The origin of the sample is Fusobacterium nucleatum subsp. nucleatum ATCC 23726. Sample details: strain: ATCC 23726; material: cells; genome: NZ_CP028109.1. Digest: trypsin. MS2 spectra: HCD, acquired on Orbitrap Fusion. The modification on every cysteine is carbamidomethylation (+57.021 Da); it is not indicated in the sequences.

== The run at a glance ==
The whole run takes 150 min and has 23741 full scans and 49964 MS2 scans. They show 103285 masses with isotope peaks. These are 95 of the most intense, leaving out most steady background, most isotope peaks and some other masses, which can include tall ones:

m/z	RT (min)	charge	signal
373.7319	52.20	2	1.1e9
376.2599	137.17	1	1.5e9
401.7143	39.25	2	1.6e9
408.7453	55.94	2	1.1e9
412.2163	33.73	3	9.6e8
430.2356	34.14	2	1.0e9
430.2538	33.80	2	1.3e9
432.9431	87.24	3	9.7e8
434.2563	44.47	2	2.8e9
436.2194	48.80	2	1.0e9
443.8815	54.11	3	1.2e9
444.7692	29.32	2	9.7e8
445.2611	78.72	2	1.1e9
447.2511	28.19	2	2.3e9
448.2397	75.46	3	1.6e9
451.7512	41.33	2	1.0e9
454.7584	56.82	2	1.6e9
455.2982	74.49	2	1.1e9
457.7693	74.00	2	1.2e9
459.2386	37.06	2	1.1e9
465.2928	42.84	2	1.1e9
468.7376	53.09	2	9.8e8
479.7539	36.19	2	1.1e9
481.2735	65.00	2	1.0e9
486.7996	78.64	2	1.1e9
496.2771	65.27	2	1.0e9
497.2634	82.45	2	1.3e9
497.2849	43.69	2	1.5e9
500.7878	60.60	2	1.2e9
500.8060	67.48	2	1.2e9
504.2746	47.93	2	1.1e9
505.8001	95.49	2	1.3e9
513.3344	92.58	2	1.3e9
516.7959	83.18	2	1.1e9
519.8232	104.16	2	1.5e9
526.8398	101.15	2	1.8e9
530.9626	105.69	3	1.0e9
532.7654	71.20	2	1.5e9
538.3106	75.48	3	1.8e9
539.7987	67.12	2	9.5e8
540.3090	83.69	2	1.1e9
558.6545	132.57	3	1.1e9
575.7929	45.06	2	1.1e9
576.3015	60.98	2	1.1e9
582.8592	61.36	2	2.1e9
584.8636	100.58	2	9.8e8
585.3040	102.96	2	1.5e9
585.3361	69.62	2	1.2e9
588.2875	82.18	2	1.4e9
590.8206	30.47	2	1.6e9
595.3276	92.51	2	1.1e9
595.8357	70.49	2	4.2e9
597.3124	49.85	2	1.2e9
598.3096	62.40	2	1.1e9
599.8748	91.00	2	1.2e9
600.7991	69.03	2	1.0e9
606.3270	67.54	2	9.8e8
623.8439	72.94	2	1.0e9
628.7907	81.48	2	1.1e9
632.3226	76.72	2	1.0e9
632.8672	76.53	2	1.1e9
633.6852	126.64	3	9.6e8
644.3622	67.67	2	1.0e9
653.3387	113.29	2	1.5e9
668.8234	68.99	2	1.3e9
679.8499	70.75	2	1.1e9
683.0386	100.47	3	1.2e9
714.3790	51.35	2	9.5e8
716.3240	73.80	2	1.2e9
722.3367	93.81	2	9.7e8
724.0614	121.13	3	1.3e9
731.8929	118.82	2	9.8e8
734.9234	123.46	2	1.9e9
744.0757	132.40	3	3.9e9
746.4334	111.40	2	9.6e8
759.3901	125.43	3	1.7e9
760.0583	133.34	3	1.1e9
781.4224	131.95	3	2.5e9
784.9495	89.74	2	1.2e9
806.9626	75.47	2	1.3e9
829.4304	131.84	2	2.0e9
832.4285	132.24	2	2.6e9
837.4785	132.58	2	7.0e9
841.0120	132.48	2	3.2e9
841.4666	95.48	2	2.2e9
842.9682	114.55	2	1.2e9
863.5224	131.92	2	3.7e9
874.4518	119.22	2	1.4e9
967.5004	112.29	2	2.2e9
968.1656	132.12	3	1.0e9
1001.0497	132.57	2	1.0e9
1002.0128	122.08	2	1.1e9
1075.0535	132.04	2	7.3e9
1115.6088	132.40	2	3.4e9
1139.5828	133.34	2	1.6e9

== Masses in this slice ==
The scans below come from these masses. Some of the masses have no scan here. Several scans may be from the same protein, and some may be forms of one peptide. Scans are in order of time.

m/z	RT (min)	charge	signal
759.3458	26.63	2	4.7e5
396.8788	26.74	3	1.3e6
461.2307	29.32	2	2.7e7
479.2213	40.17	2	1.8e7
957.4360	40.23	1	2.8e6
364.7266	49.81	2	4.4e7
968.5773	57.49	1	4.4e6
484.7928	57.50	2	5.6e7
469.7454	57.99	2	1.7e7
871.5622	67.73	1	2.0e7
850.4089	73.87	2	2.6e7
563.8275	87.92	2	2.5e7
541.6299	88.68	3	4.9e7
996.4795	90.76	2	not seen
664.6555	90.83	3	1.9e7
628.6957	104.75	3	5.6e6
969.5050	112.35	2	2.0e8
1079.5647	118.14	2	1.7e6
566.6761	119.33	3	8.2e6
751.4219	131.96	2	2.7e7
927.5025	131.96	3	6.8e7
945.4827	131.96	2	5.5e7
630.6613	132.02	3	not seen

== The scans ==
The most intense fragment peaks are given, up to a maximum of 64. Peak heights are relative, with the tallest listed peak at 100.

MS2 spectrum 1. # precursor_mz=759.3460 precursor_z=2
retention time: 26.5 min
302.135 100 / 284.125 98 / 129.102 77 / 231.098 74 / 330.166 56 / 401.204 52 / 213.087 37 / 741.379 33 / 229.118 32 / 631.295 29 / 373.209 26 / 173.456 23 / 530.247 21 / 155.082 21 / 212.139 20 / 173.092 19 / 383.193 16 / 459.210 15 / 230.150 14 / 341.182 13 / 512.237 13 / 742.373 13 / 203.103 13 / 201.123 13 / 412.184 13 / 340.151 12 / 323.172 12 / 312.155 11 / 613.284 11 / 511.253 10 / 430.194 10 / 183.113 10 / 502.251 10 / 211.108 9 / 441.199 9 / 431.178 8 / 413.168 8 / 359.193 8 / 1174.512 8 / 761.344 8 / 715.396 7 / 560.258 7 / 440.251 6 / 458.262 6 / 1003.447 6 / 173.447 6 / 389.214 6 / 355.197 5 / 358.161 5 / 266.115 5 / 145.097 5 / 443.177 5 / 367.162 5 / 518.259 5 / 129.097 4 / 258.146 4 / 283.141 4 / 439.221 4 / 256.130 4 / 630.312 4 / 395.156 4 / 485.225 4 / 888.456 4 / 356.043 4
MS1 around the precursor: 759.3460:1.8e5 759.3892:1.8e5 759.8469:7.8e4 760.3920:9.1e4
Interpretation: TEIGNNQENENQK [0.99]
Protein: Copper-exporting ATPase (HMPREF0397_0396, D5RB11)
Peaks accounted for:
- 389.214: y3+ +NQK
- 518.259: y4+ +E
- 761.344: y6+ +EN
- 1003.447: y8+ +NQ
- 1174.512: y10+ +GN
- 231.098: b2+ +TE
- 401.204: b4+ +IG
- 129.102: y1-H2O+
- 258.146: y2-NH3+
- 213.087: b2-H2O+
- 383.193: b4-H2O+
- 203.103: a2+
- 373.209: a4+

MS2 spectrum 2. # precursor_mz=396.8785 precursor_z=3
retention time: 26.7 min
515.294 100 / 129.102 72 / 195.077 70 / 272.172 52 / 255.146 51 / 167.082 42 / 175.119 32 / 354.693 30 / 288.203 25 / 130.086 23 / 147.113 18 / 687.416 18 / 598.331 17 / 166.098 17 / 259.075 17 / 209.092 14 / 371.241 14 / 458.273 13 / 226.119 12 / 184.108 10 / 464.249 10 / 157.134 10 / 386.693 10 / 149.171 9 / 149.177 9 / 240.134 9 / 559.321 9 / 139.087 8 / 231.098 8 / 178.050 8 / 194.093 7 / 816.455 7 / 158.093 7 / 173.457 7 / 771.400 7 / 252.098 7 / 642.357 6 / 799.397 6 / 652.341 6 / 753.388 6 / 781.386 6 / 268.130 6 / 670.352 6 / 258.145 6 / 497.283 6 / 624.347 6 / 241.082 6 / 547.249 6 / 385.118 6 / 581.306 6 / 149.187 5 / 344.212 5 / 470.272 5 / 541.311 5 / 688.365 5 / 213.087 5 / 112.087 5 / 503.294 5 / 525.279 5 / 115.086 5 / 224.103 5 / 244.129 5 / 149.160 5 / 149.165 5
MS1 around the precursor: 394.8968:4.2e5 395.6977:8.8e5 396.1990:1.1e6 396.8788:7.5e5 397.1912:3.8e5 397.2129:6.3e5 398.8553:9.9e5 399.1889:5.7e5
Interpretation: DKEEALRAEK [0.65]; or DKEEAIRAEK [0.25]
Mass alone cannot separate the I and L versions.
Protein: Copper-exporting ATPase (HMPREF0397_0396, D5RB11)
Peaks accounted for (first sequence):
- 147.113: y1+ +K
- 503.294: y4+ +RAE
- 687.416: y6+ +AL
- 344.212: y6++
- 816.455: y7+ +E
- 244.129: b2+ +DK
- 129.102: y1-H2O+
- 130.086: y1-NH3+
- 258.145: y2-H2O+
- 464.249: y8-H2O++
- 226.119: b2-H2O+
- 112.087: Imm-R-NH3

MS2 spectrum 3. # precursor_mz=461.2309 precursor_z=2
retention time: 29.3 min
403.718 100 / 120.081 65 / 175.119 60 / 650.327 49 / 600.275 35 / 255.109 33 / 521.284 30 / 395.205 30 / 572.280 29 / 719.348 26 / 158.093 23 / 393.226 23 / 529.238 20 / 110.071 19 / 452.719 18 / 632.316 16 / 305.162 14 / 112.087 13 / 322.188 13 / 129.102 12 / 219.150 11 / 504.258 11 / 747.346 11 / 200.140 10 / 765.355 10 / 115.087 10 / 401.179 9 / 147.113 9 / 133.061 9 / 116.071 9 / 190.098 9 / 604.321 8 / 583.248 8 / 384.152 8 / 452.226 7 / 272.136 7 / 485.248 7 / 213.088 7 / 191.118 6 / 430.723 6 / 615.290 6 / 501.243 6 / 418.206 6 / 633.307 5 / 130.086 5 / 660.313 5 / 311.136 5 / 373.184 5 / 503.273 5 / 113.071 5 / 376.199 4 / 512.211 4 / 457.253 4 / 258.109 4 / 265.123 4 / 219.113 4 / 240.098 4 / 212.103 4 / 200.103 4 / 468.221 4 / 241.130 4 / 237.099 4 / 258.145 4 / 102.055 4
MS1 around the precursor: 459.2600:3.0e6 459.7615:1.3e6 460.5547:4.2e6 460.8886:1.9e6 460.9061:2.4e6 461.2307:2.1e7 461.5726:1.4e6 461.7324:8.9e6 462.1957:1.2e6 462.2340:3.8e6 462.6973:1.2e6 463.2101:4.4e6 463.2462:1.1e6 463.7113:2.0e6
Interpretation: DREQAFR [0.99]
Protein: tRNA (guanine-N(1)-)-methyltransferase C-terminal domain-containing protein (HMPREF0397_2116, D5RFY1)
Peaks accounted for:
- 175.119: y1+ +R
- 322.188: y2+ +F
- 393.226: y3+ +A
- 521.284: y4+ +Q
- 650.327: y5+ +E
- 403.718: y6++ +R
- 272.136: b2+ +DR
- 401.179: b3+ +E
- 529.238: b4+ +Q
- 265.123: b4++
- 600.275: b5+ +A
- 747.346: b6+ +F
- 158.093: y1-NH3+
- 305.162: y2-NH3+
- 376.199: y3-NH3+
- 503.273: y4-H2O+
- 504.258: y4-NH3+
- 632.316: y5-H2O+
- 633.307: y5-NH3+
- 395.205: y6-NH3++
- 255.109: b2-NH3+
- 384.152: b3-NH3+
- 512.211: b4-NH3+
- 583.248: b5-NH3+
- 373.184: a3+
- 501.243: a4+
- 572.280: a5+
- 719.348: a6+
- 452.226: prec-H2O++
- 452.719: prec-NH3++
- 191.118: AF-CO internal
- 200.103: QA internal
- 219.113: AF internal
- 240.098: EQ-H2O internal
- 258.109: EQ internal
- 485.248: REQA internal
- 102.055: Imm-E
- 112.087: Imm-R-NH3
- 120.081: Imm-F

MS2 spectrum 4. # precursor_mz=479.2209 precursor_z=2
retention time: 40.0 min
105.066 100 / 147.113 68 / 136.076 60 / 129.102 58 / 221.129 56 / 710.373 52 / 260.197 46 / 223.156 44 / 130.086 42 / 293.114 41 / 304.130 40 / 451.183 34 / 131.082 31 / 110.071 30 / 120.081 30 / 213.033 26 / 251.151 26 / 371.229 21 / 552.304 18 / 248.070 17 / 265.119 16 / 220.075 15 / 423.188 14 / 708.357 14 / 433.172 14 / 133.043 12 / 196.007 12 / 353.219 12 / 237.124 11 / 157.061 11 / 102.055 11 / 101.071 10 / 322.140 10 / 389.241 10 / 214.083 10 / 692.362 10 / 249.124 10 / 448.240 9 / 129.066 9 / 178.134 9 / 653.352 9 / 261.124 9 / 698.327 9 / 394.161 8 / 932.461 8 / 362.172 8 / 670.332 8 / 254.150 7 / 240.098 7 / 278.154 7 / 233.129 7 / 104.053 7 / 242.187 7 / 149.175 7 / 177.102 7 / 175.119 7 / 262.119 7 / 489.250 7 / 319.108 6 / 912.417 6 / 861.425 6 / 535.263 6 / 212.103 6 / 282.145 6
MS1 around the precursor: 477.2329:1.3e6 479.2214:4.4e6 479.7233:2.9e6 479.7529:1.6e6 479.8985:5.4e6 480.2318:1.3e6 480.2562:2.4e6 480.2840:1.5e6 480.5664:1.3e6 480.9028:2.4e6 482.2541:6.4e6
Interpretation: SCGTYEIK [0.99]
Protein: tRNA (guanine-N(1)-)-methyltransferase C-terminal domain-containing protein (HMPREF0397_2116, D5RFY1)
Peaks accounted for:
- 147.113: y1+ +K
- 260.197: y2+ +I
- 389.241: y3+ +E
- 552.304: y4+ +Y
- 653.352: y5+ +T
- 710.373: y6+ +G
- 248.070: b2+ +SC
- 129.102: y1-H2O+
- 130.086: y1-NH3+
- 242.187: y2-H2O+
- 371.229: y3-H2O+
- 692.362: y6-H2O+
- 220.075: a2+
- 304.130: GTY-H2O internal
- 319.108: CGT internal
- 322.140: GTY internal
- 394.161: TYE internal
- 451.183: GTYE internal
- 102.055: Imm-E
- 133.043: Imm-C(cam)
- 136.076: Imm-Y

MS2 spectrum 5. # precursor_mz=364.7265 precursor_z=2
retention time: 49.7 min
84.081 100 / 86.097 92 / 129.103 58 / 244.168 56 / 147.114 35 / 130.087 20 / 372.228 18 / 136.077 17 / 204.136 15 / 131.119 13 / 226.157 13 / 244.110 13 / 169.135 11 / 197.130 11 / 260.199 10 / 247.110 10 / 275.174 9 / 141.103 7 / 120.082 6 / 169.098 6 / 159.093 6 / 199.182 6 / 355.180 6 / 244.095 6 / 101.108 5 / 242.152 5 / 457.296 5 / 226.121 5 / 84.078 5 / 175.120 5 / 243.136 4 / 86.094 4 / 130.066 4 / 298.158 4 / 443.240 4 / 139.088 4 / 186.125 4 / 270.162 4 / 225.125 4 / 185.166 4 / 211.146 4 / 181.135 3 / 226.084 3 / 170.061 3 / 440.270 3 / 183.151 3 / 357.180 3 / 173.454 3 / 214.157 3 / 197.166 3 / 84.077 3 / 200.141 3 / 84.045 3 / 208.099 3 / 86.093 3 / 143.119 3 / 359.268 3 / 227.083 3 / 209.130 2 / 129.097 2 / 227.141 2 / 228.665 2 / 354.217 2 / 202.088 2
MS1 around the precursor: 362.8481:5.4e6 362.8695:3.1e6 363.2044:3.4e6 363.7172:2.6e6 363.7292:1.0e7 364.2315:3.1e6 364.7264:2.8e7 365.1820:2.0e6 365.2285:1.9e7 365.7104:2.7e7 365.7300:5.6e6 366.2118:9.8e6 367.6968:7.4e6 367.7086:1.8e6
Interpretation: KGGNKPK [0.85]
Protein: Type I restriction modification DNA specificity domain protein (HMPREF0397_1359, D5RDS4)
Peaks accounted for:
- 147.114: y1+ +K
- 244.168: y2+ +P
- 186.125: b2+ +KG
- 129.103: y1-H2O+
- 130.087: y1-NH3+
- 226.157: y2-H2O+
- 227.141: y2-NH3+
- 169.098: b2-NH3+
- 226.121: b3-NH3+
- 101.108: a1+
- 84.081: Imm-K-NH3

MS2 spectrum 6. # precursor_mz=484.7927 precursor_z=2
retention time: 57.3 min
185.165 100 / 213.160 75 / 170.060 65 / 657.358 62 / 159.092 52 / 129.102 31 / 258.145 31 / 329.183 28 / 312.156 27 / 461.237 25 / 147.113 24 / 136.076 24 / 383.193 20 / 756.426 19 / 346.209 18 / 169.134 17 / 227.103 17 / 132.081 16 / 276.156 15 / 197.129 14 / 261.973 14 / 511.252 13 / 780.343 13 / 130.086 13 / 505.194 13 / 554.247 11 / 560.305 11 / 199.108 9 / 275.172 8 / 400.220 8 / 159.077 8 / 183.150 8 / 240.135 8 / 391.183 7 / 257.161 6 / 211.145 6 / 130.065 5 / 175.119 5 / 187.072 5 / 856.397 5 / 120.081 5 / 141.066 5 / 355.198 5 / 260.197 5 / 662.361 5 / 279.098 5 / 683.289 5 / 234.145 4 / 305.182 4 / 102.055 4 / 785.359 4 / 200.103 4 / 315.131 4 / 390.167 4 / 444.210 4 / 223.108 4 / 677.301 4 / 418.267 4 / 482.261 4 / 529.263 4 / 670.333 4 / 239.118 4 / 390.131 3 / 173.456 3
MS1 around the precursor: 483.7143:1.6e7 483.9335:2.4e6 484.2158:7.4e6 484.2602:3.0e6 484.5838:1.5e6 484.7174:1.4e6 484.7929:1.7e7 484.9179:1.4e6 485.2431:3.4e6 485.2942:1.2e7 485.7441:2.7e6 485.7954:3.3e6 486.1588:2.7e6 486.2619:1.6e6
Interpretation: LVVPVDAQK [0.99]
Protein: tRNA (guanine-N(1)-)-methyltransferase C-terminal domain-containing protein (HMPREF0397_2116, D5RFY1)
Peaks accounted for:
- 147.113: y1+ +K
- 275.172: y2+ +Q
- 346.209: y3+ +A
- 461.237: y4+ +D
- 560.305: y5+ +V
- 657.358: y6+ +P
- 329.183: y6++
- 756.426: y7+ +V
- 213.160: b2+ +LV
- 129.102: y1-H2O+
- 130.086: y1-NH3+
- 257.161: y2-H2O+
- 258.145: y2-NH3+
- 444.210: y4-NH3+
- 185.165: a2+
- 159.077: DA-CO internal
- 169.134: VP-CO internal
- 187.072: DA internal
- 197.129: VP internal
- 200.103: AQ internal
- 312.156: PVD internal
- 315.131: DAQ internal
- 383.193: PVDA internal
- 511.252: PVDAQ internal
Apparently also in the isolation window: WPEYDEK (2+, m/z 483.71): y2+ 276.156, y3+ 391.183, y4+ 554.247, y5+ 683.289, y6+ 780.343

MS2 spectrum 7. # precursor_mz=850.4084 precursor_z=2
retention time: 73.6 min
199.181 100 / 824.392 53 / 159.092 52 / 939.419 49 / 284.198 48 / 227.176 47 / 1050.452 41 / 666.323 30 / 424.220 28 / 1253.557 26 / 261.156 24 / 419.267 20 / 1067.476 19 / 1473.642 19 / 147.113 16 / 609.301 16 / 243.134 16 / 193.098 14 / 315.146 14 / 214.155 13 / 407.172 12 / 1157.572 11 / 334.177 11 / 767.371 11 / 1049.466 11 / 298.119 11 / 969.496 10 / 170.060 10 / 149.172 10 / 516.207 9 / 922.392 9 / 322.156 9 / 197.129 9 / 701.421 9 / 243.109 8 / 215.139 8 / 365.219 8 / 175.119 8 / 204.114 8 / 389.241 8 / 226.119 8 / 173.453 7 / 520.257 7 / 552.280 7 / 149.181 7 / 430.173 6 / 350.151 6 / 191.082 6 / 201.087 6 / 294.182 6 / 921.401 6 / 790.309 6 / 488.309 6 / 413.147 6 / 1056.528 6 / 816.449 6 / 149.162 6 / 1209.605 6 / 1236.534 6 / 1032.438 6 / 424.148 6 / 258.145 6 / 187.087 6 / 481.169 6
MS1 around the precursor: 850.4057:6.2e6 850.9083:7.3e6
Interpretation: IIGYWQDGTGGQYNK [0.99]
Protein: tRNA (guanine-N(1)-)-methyltransferase C-terminal domain-containing protein (HMPREF0397_2116, D5RFY1)
Peaks accounted for:
- 147.113: y1+ +K
- 261.156: y2+ +N
- 424.220: y3+ +Y
- 552.280: y4+ +Q
- 609.301: y5+ +G
- 666.323: y6+ +G
- 767.371: y7+ +T
- 824.392: y8+ +G
- 939.419: y9+ +D
- 1067.476: y10+ +Q
- 1253.557: y11+ +W
- 1473.642: y13+ +GY
- 227.176: b2+ +II
- 284.198: b3+ +G
- 921.401: y9-H2O+
- 922.392: y9-NH3+
- 1049.466: y10-H2O+
- 1050.452: y10-NH3+
- 1236.534: y11-NH3+
- 199.181: a2+
- 243.109: GGQ internal
- 315.146: WQ internal
- 322.156: YW-CO internal
- 334.177: IGY internal
- 350.151: YW internal
- 407.172: GYW internal
- 430.173: WQD internal
- 520.257: IGYW internal
- 159.092: Imm-W

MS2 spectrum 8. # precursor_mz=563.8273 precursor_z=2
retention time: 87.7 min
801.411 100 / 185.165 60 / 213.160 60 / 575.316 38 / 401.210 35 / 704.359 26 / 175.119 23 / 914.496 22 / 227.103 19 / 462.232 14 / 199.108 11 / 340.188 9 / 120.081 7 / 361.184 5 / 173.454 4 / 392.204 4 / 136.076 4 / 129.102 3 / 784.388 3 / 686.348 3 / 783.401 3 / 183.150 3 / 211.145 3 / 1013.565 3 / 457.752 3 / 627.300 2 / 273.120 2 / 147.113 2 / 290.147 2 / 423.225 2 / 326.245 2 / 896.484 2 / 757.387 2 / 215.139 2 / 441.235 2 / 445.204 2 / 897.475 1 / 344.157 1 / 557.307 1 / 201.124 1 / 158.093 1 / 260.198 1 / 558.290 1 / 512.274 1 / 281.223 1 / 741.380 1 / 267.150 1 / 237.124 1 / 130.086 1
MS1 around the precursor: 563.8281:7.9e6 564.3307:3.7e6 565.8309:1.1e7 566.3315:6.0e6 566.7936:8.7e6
Interpretation: LVLPELTADR [0.99]
Protein: Ribosome-recycling factor (frr, Q8R5Z9)
Peaks accounted for:
- 175.119: y1+ +R
- 290.147: y2+ +D
- 361.184: y3+ +A
- 462.232: y4+ +T
- 575.316: y5+ +L
- 704.359: y6+ +E
- 801.411: y7+ +P
- 401.210: y7++
- 914.496: y8+ +L
- 457.752: y8++
- 1013.565: y9+ +V
- 213.160: b2+ +LV
- 326.245: b3+ +L
- 158.093: y1-NH3+
- 273.120: y2-NH3+
- 344.157: y3-NH3+
- 445.204: y4-NH3+
- 557.307: y5-H2O+
- 558.290: y5-NH3+
- 686.348: y6-H2O+
- 783.401: y7-H2O+
- 784.388: y7-NH3+
- 392.204: y7-H2O++
- 896.484: y8-H2O+
- 897.475: y8-NH3+
- 185.165: a2+
- 183.150: LP-CO internal
- 199.108: PE-CO internal
- 211.145: LP internal
- 215.139: LT internal
- 227.103: PE internal
- 340.188: LPE internal
- 441.235: PELT internal
- 512.274: PELTA internal
- 627.300: PELTAD internal

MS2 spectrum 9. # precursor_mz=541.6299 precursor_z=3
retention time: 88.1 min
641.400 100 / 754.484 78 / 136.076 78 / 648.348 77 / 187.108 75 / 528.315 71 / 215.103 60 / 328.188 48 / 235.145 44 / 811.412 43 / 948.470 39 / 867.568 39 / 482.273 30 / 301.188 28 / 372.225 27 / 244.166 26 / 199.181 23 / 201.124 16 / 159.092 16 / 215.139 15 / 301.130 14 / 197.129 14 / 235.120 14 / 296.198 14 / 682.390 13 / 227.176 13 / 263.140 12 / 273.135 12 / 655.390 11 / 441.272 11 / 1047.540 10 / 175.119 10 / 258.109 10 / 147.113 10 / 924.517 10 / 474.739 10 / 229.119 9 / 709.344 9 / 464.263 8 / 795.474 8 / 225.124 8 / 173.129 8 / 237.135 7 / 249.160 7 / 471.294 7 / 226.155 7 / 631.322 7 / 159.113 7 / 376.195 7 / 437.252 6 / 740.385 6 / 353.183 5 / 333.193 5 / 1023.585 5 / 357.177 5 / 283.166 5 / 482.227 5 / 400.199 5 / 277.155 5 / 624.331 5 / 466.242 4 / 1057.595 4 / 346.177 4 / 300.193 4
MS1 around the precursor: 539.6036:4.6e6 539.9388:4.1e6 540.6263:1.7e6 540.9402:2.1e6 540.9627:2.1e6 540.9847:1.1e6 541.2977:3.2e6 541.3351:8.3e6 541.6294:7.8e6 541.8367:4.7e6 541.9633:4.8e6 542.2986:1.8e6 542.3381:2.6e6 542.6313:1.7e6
Interpretation: VYLSLVHYPVYNR [0.99]
Protein: tRNA (guanine-N(1)-)-methyltransferase C-terminal domain-containing protein (HMPREF0397_2116, D5RFY1)
Peaks accounted for:
- 175.119: y1+ +R
- 648.348: y5+
- 811.412: y6+ +Y
- 948.470: y7+ +H
- 474.739: y7++
- 1047.540: y8+ +V
- 624.331: y10++ +SL
- 263.140: b2+ +VY
- 631.322: y5-NH3+
- 235.145: a2+
- 300.193: SLV internal
- 400.199: VHY internal
- 437.252: SLVH internal
- 136.076: Imm-Y
Apparently also in the isolation window: ELGAEVVEISLPHTK (3+, m/z 541.30): y1+ 147.113, y4+ 482.273, y6+ 682.390, y7+ 795.474, y8+ 924.517, y9+ 1023.585

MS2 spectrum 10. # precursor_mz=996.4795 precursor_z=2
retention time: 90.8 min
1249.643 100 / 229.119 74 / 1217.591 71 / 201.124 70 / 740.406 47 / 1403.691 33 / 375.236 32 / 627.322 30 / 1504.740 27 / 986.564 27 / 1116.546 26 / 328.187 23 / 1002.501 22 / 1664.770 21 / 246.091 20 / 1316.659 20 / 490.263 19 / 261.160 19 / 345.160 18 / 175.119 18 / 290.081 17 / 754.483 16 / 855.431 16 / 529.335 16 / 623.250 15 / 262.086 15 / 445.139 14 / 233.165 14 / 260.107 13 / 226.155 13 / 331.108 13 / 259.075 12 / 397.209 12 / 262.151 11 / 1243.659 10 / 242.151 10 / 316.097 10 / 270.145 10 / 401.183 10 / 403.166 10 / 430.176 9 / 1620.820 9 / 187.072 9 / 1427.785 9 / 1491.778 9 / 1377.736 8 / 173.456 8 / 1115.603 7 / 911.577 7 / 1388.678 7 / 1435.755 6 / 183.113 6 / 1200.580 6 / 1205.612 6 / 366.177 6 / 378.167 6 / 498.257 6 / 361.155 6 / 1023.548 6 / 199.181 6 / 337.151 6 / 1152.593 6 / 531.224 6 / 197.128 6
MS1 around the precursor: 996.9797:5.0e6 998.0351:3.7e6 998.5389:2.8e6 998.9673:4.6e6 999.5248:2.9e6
Interpretation: DIVCTSVTNFDIHDISR [0.99]
Protein: tRNA (guanine-N(1)-)-methyltransferase C-terminal domain-containing protein (HMPREF0397_2116, D5RFY1)
Peaks accounted for:
- 175.119: y1+ +R
- 262.151: y2+ +S
- 375.236: y3+ +I
- 490.263: y4+ +D
- 627.322: y5+ +H
- 740.406: y6+ +I
- 855.431: y7+ +D
- 1002.501: y8+ +F
- 1116.546: y9+ +N
- 1217.591: y10+ +T
- 1316.659: y11+ +V
- 1403.691: y12+ +S
- 1504.740: y13+ +T
- 1664.770: y14+ +C
- 229.119: b2+ +DI
- 328.187: b3+ +V
- 201.124: a2+
- 260.107: VC internal
- 262.086: CT internal
- 361.155: VCT internal
- 366.177: DIH internal

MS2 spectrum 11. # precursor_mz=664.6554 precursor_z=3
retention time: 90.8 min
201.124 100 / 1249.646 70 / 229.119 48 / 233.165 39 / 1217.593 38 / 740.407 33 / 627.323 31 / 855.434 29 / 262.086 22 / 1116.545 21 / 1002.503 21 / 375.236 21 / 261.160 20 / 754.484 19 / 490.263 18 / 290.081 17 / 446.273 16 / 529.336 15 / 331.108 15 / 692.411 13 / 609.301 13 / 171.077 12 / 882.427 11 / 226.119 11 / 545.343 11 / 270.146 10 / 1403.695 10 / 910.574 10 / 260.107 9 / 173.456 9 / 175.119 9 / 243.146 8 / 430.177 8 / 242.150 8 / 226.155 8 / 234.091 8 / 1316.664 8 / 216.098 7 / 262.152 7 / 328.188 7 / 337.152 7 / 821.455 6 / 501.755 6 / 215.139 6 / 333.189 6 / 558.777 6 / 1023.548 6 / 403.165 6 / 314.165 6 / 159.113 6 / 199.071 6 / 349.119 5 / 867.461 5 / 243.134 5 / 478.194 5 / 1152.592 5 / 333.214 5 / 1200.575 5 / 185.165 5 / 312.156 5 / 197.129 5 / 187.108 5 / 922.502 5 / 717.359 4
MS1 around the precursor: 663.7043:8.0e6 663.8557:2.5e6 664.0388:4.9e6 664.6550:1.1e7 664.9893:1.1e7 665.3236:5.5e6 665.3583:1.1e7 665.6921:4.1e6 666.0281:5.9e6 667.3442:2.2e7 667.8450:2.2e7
Same neutral mass as scan 10, at another charge and at about the same time. The peaks in common include that scan's y5+, y6+, y7+, y8+, y9+, y10+, y11+ and y12+.
Interpretation: DIVCTSVTNFDIHDISR [0.99]
Protein: tRNA (guanine-N(1)-)-methyltransferase C-terminal domain-containing protein (HMPREF0397_2116, D5RFY1)
Peaks accounted for:
- 175.119: y1+ +R
- 262.152: y2+ +S
- 375.236: y3+ +I
- 490.263: y4+ +D
- 627.323: y5+ +H
- 314.165: y5++
- 740.407: y6+ +I
- 855.434: y7+ +D
- 1002.503: y8+ +F
- 501.755: y8++
- 1116.545: y9+ +N
- 558.777: y9++
- 1217.593: y10+ +T
- 609.301: y10++
- 1316.664: y11+ +V
- 1403.695: y12+ +S
- 882.427: y15++ +VCT
- 229.119: b2+ +DI
- 328.188: b3+ +V
- 1200.575: y10-NH3+
- 201.124: a2+
- 159.113: SV-CO internal
- 187.108: SV internal
- 216.098: TN internal
- 234.091: CT-CO internal
- 260.107: VC internal
- 262.086: CT internal
- 331.108: CTS-H2O internal
- 349.119: CTS internal
- 478.194: TNFD internal
Apparently also in the isolation window: CEIQLSYAIGVPKPVSVK (3+, m/z 663.37): b2+ 290.081, y3+ 333.214, b3+ 403.165, y5+ 529.336, y7+ 754.484, y9+ 910.574

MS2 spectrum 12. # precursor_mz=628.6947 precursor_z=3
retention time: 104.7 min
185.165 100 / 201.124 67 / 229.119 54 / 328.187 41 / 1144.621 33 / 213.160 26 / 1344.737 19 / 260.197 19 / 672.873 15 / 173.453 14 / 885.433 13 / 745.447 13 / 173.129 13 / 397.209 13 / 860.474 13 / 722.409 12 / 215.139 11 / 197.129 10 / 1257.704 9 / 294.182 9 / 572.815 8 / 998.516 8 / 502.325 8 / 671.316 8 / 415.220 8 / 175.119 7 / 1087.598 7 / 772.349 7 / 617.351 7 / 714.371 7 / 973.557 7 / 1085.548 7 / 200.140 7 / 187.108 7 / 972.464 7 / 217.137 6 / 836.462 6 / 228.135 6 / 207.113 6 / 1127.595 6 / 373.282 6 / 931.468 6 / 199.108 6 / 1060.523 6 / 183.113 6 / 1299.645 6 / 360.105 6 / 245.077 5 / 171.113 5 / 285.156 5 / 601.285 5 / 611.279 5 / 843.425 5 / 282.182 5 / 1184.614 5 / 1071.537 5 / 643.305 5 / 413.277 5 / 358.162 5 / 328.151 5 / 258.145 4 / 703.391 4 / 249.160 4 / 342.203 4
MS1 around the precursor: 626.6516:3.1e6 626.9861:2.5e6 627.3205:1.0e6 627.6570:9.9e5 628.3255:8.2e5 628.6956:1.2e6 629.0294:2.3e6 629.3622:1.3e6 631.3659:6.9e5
Interpretation: VIDIVSLGNIDKDEILK [0.99]
Protein: Copper-exporting ATPase (HMPREF0397_0396, D5RB11)
Peaks accounted for:
- 260.197: y2+ +LK
- 373.282: y3+ +I
- 502.325: y4+ +E
- 617.351: y5+ +D
- 745.447: y6+ +K
- 860.474: y7+ +D
- 973.557: y8+ +I
- 1087.598: y9+ +N
- 1144.621: y10+ +G
- 572.815: y10++
- 1257.704: y11+ +L
- 1344.737: y12+ +S
- 672.873: y12++
- 722.409: y13++ +V
- 836.462: y15++ +DI
- 213.160: b2+ +VI
- 328.187: b3+ +D
- 1127.595: y10-NH3+
- 185.165: a2+
- 171.113: LG internal
- 173.129: SL-CO internal
- 183.113: SL-H2O internal
- 187.108: VS internal
- 200.140: NI-CO internal
- 201.124: SL internal
- 228.135: NI internal
- 229.119: ID internal
- 245.077: DE internal
- 258.145: SLG internal
- 285.156: LGN internal
- 342.203: IDI internal
- 358.162: DEI internal
- 413.277: IVSL internal
- 415.220: DIVS internal

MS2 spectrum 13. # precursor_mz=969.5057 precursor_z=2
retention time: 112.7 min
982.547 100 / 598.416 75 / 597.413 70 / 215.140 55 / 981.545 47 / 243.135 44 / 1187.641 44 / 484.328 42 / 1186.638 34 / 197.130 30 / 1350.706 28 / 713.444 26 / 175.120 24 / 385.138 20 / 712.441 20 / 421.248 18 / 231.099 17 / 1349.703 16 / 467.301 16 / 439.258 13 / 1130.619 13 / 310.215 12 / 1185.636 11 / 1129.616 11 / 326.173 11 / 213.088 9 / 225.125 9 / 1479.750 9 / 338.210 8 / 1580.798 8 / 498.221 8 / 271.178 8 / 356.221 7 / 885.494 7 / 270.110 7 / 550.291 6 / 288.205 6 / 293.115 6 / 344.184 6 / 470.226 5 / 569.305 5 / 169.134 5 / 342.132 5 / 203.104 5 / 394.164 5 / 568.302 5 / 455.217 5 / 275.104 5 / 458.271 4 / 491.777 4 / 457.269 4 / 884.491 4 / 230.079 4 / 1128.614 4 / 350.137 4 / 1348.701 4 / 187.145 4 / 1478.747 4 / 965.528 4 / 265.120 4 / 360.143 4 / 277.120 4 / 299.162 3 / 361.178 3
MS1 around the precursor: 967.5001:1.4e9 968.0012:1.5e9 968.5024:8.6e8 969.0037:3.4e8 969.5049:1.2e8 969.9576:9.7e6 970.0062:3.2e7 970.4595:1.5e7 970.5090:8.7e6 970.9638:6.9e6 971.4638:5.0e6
Interpretation: not identified

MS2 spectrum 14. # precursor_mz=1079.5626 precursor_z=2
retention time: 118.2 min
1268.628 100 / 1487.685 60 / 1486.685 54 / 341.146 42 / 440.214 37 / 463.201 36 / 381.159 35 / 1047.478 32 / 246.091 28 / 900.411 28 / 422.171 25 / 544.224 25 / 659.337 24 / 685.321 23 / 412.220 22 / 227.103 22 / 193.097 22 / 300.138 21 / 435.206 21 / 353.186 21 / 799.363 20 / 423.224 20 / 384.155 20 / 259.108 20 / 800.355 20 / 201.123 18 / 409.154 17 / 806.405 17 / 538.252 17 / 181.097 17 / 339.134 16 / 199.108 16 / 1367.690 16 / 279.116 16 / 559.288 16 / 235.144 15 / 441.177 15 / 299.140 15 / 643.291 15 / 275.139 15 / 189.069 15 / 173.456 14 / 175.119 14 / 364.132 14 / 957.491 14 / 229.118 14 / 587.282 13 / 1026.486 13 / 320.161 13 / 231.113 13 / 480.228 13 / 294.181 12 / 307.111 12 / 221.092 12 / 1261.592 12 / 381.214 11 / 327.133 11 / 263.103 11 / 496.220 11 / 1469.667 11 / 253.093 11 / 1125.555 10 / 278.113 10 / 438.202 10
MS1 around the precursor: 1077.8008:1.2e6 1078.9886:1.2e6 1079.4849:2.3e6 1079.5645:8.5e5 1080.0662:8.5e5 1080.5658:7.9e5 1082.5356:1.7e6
Interpretation: unidentified
Some peaks fit a peptide that may have been co-isolated: GMGYYVPENVFTNFDFEK (2+, m/z 1078.99): b2+ 189.069, b3+ 246.091, b4+ 409.154, y3+ 423.224, y4+ 538.252, y5+ 685.321, y6+ 799.363, y7+ 900.411, y8+ 1047.478, y12+ 1486.685

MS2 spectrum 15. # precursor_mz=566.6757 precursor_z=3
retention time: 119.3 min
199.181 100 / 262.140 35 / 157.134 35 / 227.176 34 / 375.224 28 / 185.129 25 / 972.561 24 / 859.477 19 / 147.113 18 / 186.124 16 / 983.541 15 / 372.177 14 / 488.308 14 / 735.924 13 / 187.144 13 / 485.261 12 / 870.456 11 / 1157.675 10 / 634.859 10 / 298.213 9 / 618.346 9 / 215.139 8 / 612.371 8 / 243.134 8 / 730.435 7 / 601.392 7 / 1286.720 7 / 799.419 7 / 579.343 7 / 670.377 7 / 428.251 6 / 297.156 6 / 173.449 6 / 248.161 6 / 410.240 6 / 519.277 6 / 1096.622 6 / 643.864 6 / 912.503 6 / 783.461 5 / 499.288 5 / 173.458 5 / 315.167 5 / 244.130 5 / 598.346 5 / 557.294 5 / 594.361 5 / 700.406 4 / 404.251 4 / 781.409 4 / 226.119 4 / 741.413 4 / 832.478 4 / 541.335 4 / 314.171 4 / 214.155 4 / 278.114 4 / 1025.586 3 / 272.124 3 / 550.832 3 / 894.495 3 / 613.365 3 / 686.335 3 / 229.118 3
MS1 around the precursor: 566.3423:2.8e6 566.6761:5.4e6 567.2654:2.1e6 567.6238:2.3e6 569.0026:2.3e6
Interpretation: LIALEGKIEEIILDK at M+1 [0.90]
Protein: POTRA domain protein, ShlB-type (tpsB2, D5RCX9)
Peaks accounted for:
- 147.113: y1+ +K
- 262.140: y2+ +D
- 375.224: y3+ +L
- 488.308: y4+ +I
- 601.392: y5+ +I
- 730.435: y6+ +E
- 859.477: y7+ +E
- 972.561: y8+ +I
- 550.832: y9++ +K
- 1157.675: y10+ +G
- 579.343: y10++
- 1286.720: y11+ +E
- 643.864: y11++
- 700.406: y12++ +L
- 735.924: y13++ +A
- 227.176: b2+ +LI
- 298.213: b3+ +A
- 1096.622: b10+
- 244.130: y2-H2O+
- 634.859: y11-H2O++
- 783.461: y14-H2O++
- 199.181: a2+
- 157.134: IA-CO internal
- 185.129: IA internal
- 186.124: GK internal
- 215.139: LE-CO internal
- 229.118: LD internal
- 243.134: LE internal
- 297.156: EGK-H2O internal
- 314.171: ALE internal
- 315.167: EGK internal
- 372.177: IEE internal
- 428.251: LEGK internal
- 485.261: IEEI internal

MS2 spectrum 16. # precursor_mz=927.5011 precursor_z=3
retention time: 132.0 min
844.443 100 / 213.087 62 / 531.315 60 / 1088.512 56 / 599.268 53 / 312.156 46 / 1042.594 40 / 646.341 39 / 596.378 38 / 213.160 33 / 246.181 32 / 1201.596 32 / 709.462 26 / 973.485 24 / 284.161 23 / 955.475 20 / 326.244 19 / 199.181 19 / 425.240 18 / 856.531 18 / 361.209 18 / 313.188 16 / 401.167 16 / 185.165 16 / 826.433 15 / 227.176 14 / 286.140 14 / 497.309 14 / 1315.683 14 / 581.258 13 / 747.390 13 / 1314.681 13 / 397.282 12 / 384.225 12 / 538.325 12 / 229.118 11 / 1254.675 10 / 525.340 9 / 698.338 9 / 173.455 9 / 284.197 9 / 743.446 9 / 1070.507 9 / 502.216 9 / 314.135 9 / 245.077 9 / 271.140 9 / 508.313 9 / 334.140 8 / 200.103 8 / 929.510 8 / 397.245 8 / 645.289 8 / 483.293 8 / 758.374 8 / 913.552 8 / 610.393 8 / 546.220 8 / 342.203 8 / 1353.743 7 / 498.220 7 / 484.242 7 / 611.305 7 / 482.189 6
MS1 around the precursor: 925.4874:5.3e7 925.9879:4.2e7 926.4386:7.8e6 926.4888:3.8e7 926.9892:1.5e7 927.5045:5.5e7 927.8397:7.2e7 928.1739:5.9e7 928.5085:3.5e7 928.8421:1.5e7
Interpretation: no peptide assigned

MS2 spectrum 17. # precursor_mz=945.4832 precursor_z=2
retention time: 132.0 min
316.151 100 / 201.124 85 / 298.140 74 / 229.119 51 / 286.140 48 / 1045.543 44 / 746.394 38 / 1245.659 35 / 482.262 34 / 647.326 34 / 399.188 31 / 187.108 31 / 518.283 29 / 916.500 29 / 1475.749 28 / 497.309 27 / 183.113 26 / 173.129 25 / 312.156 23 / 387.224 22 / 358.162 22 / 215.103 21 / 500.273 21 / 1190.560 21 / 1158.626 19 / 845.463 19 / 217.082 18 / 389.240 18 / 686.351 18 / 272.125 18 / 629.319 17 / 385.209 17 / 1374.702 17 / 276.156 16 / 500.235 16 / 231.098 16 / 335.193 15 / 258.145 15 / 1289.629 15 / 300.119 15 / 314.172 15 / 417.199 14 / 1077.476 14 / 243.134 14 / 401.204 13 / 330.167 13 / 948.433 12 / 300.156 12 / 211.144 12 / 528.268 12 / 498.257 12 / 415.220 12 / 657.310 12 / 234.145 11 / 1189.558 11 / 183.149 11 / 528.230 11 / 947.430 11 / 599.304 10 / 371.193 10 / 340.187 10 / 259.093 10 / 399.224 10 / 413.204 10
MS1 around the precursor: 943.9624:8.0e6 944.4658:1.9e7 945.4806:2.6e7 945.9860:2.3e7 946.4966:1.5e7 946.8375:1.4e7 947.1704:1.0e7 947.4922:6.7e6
Interpretation: VTDVTESIEAVVEEIEK [0.99]
Protein: tRNA (guanine-N(1)-)-methyltransferase C-terminal domain-containing protein (HMPREF0397_2116, D5RFY1)
Peaks accounted for:
- 276.156: y2+ +EK
- 389.240: y3+ +I
- 518.283: y4+ +E
- 647.326: y5+ +E
- 746.394: y6+ +V
- 845.463: y7+ +V
- 916.500: y8+ +A
- 1045.543: y9+ +E
- 1158.626: y10+ +I
- 1245.659: y11+ +S
- 1374.702: y12+ +E
- 1475.749: y13+ +T
- 201.124: b2+ +VT
- 316.151: b3+ +D
- 415.220: b4+ +V
- 258.145: y2-H2O+
- 500.273: y4-H2O+
- 629.319: y5-H2O+
- 183.113: b2-H2O+
- 298.140: b3-H2O+
- 498.257: b5-H2O+
- 173.129: a2+
- 387.224: a4+
- 187.108: DV-CO internal
- 215.103: DV internal
- 217.082: TD internal
- 229.119: VE internal
- 231.098: TE internal
- 243.134: IE internal
- 259.093: EE internal
- 300.156: EAV internal
- 312.156: VTE-H2O internal
- 314.172: IEA internal
- 330.167: VTE internal
- 358.162: VEE internal
- 399.224: EAVV internal
- 401.204: SIEA internal
- 417.199: TDVT internal

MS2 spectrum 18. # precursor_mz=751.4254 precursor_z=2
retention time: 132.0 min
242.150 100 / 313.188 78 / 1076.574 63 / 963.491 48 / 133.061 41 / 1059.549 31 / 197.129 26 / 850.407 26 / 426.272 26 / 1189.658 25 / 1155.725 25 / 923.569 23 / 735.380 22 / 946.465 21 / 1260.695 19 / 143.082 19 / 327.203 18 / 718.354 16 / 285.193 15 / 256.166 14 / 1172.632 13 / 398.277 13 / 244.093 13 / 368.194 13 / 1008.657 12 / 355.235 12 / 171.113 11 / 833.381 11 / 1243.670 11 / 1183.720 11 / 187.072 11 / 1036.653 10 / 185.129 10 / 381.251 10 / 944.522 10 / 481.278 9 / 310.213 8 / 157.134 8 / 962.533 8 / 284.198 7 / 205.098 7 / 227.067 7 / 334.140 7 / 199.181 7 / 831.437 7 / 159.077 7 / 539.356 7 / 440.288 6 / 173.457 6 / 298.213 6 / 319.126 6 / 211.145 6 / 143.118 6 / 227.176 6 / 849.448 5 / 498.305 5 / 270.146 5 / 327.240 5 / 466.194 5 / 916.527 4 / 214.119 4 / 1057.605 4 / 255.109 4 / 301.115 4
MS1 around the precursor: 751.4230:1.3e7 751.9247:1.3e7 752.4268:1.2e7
Interpretation: AAVAIILDRLFGEN [0.99]
Protein: tRNA (guanine-N(1)-)-methyltransferase C-terminal domain-containing protein (HMPREF0397_2116, D5RFY1)
Peaks accounted for:
- 133.061: y1+ +N
- 319.126: y3+ +GE
- 466.194: y4+ +F
- 735.380: y6+ +RL
- 850.407: y7+ +D
- 963.491: y8+ +L
- 1076.574: y9+ +I
- 1189.658: y10+ +I
- 1260.695: y11+ +A
- 143.082: b2+ +AA
- 242.150: b3+ +V
- 313.188: b4+ +A
- 426.272: b5+ +I
- 539.356: b6+ +I
- 923.569: b9+ +LDR
- 1036.653: b10+ +L
- 1183.720: b11+ +F
- 244.093: y2-H2O+
- 301.115: y3-H2O+
- 718.354: y6-NH3+
- 833.381: y7-NH3+
- 946.465: y8-NH3+
- 1059.549: y9-NH3+
- 1172.632: y10-NH3+
- 1243.670: y11-NH3+
- 285.193: a4+
- 398.277: a5+
- 1008.657: a10+
- 1155.725: a11+
- 143.118: AV-CO internal
- 157.134: AI-CO internal
- 159.077: GE-CO internal
- 171.113: AV internal
- 185.129: AI internal
- 187.072: GE internal
- 199.181: II-CO internal
- 205.098: FG internal
- 227.176: II internal
- 284.198: VAI internal
- 298.213: AII internal
- 334.140: FGE internal
- 355.235: AVAI internal
- 498.305: ILDR internal

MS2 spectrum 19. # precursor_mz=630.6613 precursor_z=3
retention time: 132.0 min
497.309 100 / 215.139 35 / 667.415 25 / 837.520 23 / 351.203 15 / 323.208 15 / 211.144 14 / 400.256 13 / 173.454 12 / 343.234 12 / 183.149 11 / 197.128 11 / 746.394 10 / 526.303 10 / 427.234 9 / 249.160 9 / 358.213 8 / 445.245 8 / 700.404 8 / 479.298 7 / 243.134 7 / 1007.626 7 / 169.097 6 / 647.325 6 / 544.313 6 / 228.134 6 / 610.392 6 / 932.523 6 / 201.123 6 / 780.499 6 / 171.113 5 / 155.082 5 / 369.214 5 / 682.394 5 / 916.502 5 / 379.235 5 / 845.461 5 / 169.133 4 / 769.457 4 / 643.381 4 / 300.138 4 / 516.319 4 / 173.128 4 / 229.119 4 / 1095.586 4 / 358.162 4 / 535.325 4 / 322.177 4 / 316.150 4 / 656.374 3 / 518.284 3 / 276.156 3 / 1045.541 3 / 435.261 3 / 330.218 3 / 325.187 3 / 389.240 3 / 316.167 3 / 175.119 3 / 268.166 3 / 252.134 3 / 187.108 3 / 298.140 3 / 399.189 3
Same neutral mass as scan 17, at another charge and at about the same time. The peaks in common include scan 17's y2+, y3+, y4+, y5+, y6+, y7+, y8+ and y9+.
Interpretation: VTDVTESIEAVVEEIEK [0.90]
Protein: tRNA (guanine-N(1)-)-methyltransferase C-terminal domain-containing protein (HMPREF0397_2116, D5RFY1)
Peaks accounted for:
- 276.156: y2+ +EK
- 389.240: y3+ +I
- 518.284: y4+ +E
- 647.325: y5+ +E
- 746.394: y6+ +V
- 845.461: y7+ +V
- 916.502: y8+ +A
- 1045.541: y9+ +E
- 201.123: b2+ +VT
- 316.150: b3+ +D
- 298.140: b3-H2O+
- 173.128: a2+

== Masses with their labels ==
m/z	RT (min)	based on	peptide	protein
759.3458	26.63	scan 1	TEIGNNQENENQK	Copper-exporting ATPase (D5RB11)
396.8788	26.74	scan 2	DKEEALRAEK (I or L uncertain)	Copper-exporting ATPase (D5RB11)
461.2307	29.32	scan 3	DREQAFR	tRNA (guanine-N(1)-)-methyltransferase C-terminal domain-containing protein (D5RFY1)
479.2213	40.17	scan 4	SCGTYEIK	tRNA (guanine-N(1)-)-methyltransferase C-terminal domain-containing protein (D5RFY1)
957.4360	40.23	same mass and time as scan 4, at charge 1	SCGTYEIK	tRNA (guanine-N(1)-)-methyltransferase C-terminal domain-containing protein (D5RFY1)
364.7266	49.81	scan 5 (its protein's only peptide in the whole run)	KGGNKPK	Type I restriction modification DNA specificity domain protein (D5RDS4) (rests on one peptide)
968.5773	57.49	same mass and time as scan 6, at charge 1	LVVPVDAQK	tRNA (guanine-N(1)-)-methyltransferase C-terminal domain-containing protein (D5RFY1)
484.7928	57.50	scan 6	LVVPVDAQK	tRNA (guanine-N(1)-)-methyltransferase C-terminal domain-containing protein (D5RFY1)
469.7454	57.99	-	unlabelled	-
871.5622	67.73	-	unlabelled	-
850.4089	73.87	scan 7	IIGYWQDGTGGQYNK	tRNA (guanine-N(1)-)-methyltransferase C-terminal domain-containing protein (D5RFY1)
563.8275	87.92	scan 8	LVLPELTADR	frr
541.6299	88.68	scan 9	VYLSLVHYPVYNR	tRNA (guanine-N(1)-)-methyltransferase C-terminal domain-containing protein (D5RFY1)
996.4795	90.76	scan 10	DIVCTSVTNFDIHDISR	tRNA (guanine-N(1)-)-methyltransferase C-terminal domain-containing protein (D5RFY1)
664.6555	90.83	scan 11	DIVCTSVTNFDIHDISR	tRNA (guanine-N(1)-)-methyltransferase C-terminal domain-containing protein (D5RFY1)
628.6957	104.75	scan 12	VIDIVSLGNIDKDEILK	Copper-exporting ATPase (D5RB11)
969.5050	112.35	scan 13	unlabelled	-
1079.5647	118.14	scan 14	unlabelled	-
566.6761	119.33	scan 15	LIALEGKIEEIILDK at M+1	tpsB2
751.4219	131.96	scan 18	AAVAIILDRLFGEN	tRNA (guanine-N(1)-)-methyltransferase C-terminal domain-containing protein (D5RFY1)
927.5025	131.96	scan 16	unlabelled	-
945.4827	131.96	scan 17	VTDVTESIEAVVEEIEK	tRNA (guanine-N(1)-)-methyltransferase C-terminal domain-containing protein (D5RFY1)
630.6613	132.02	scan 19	VTDVTESIEAVVEEIEK	tRNA (guanine-N(1)-)-methyltransferase C-terminal domain-containing protein (D5RFY1)

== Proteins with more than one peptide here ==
- Scans 1, 2 and 12: 3 peptides of Copper-exporting ATPase (HMPREF0397_0396, D5RB11). These scans cover residues 9-21, 93-102 and 472-488 of its 769 residues.
- Scans 3, 4, 6, 7, 9, 10, 11, 17, 18 and 19: 8 peptides of tRNA (guanine-N(1)-)-methyltransferase C-terminal domain-containing protein (HMPREF0397_2116, D5RFY1). These scans cover residues 5-17, 20-44, 48-56, 62-100 and 174-187 of its 187 residues.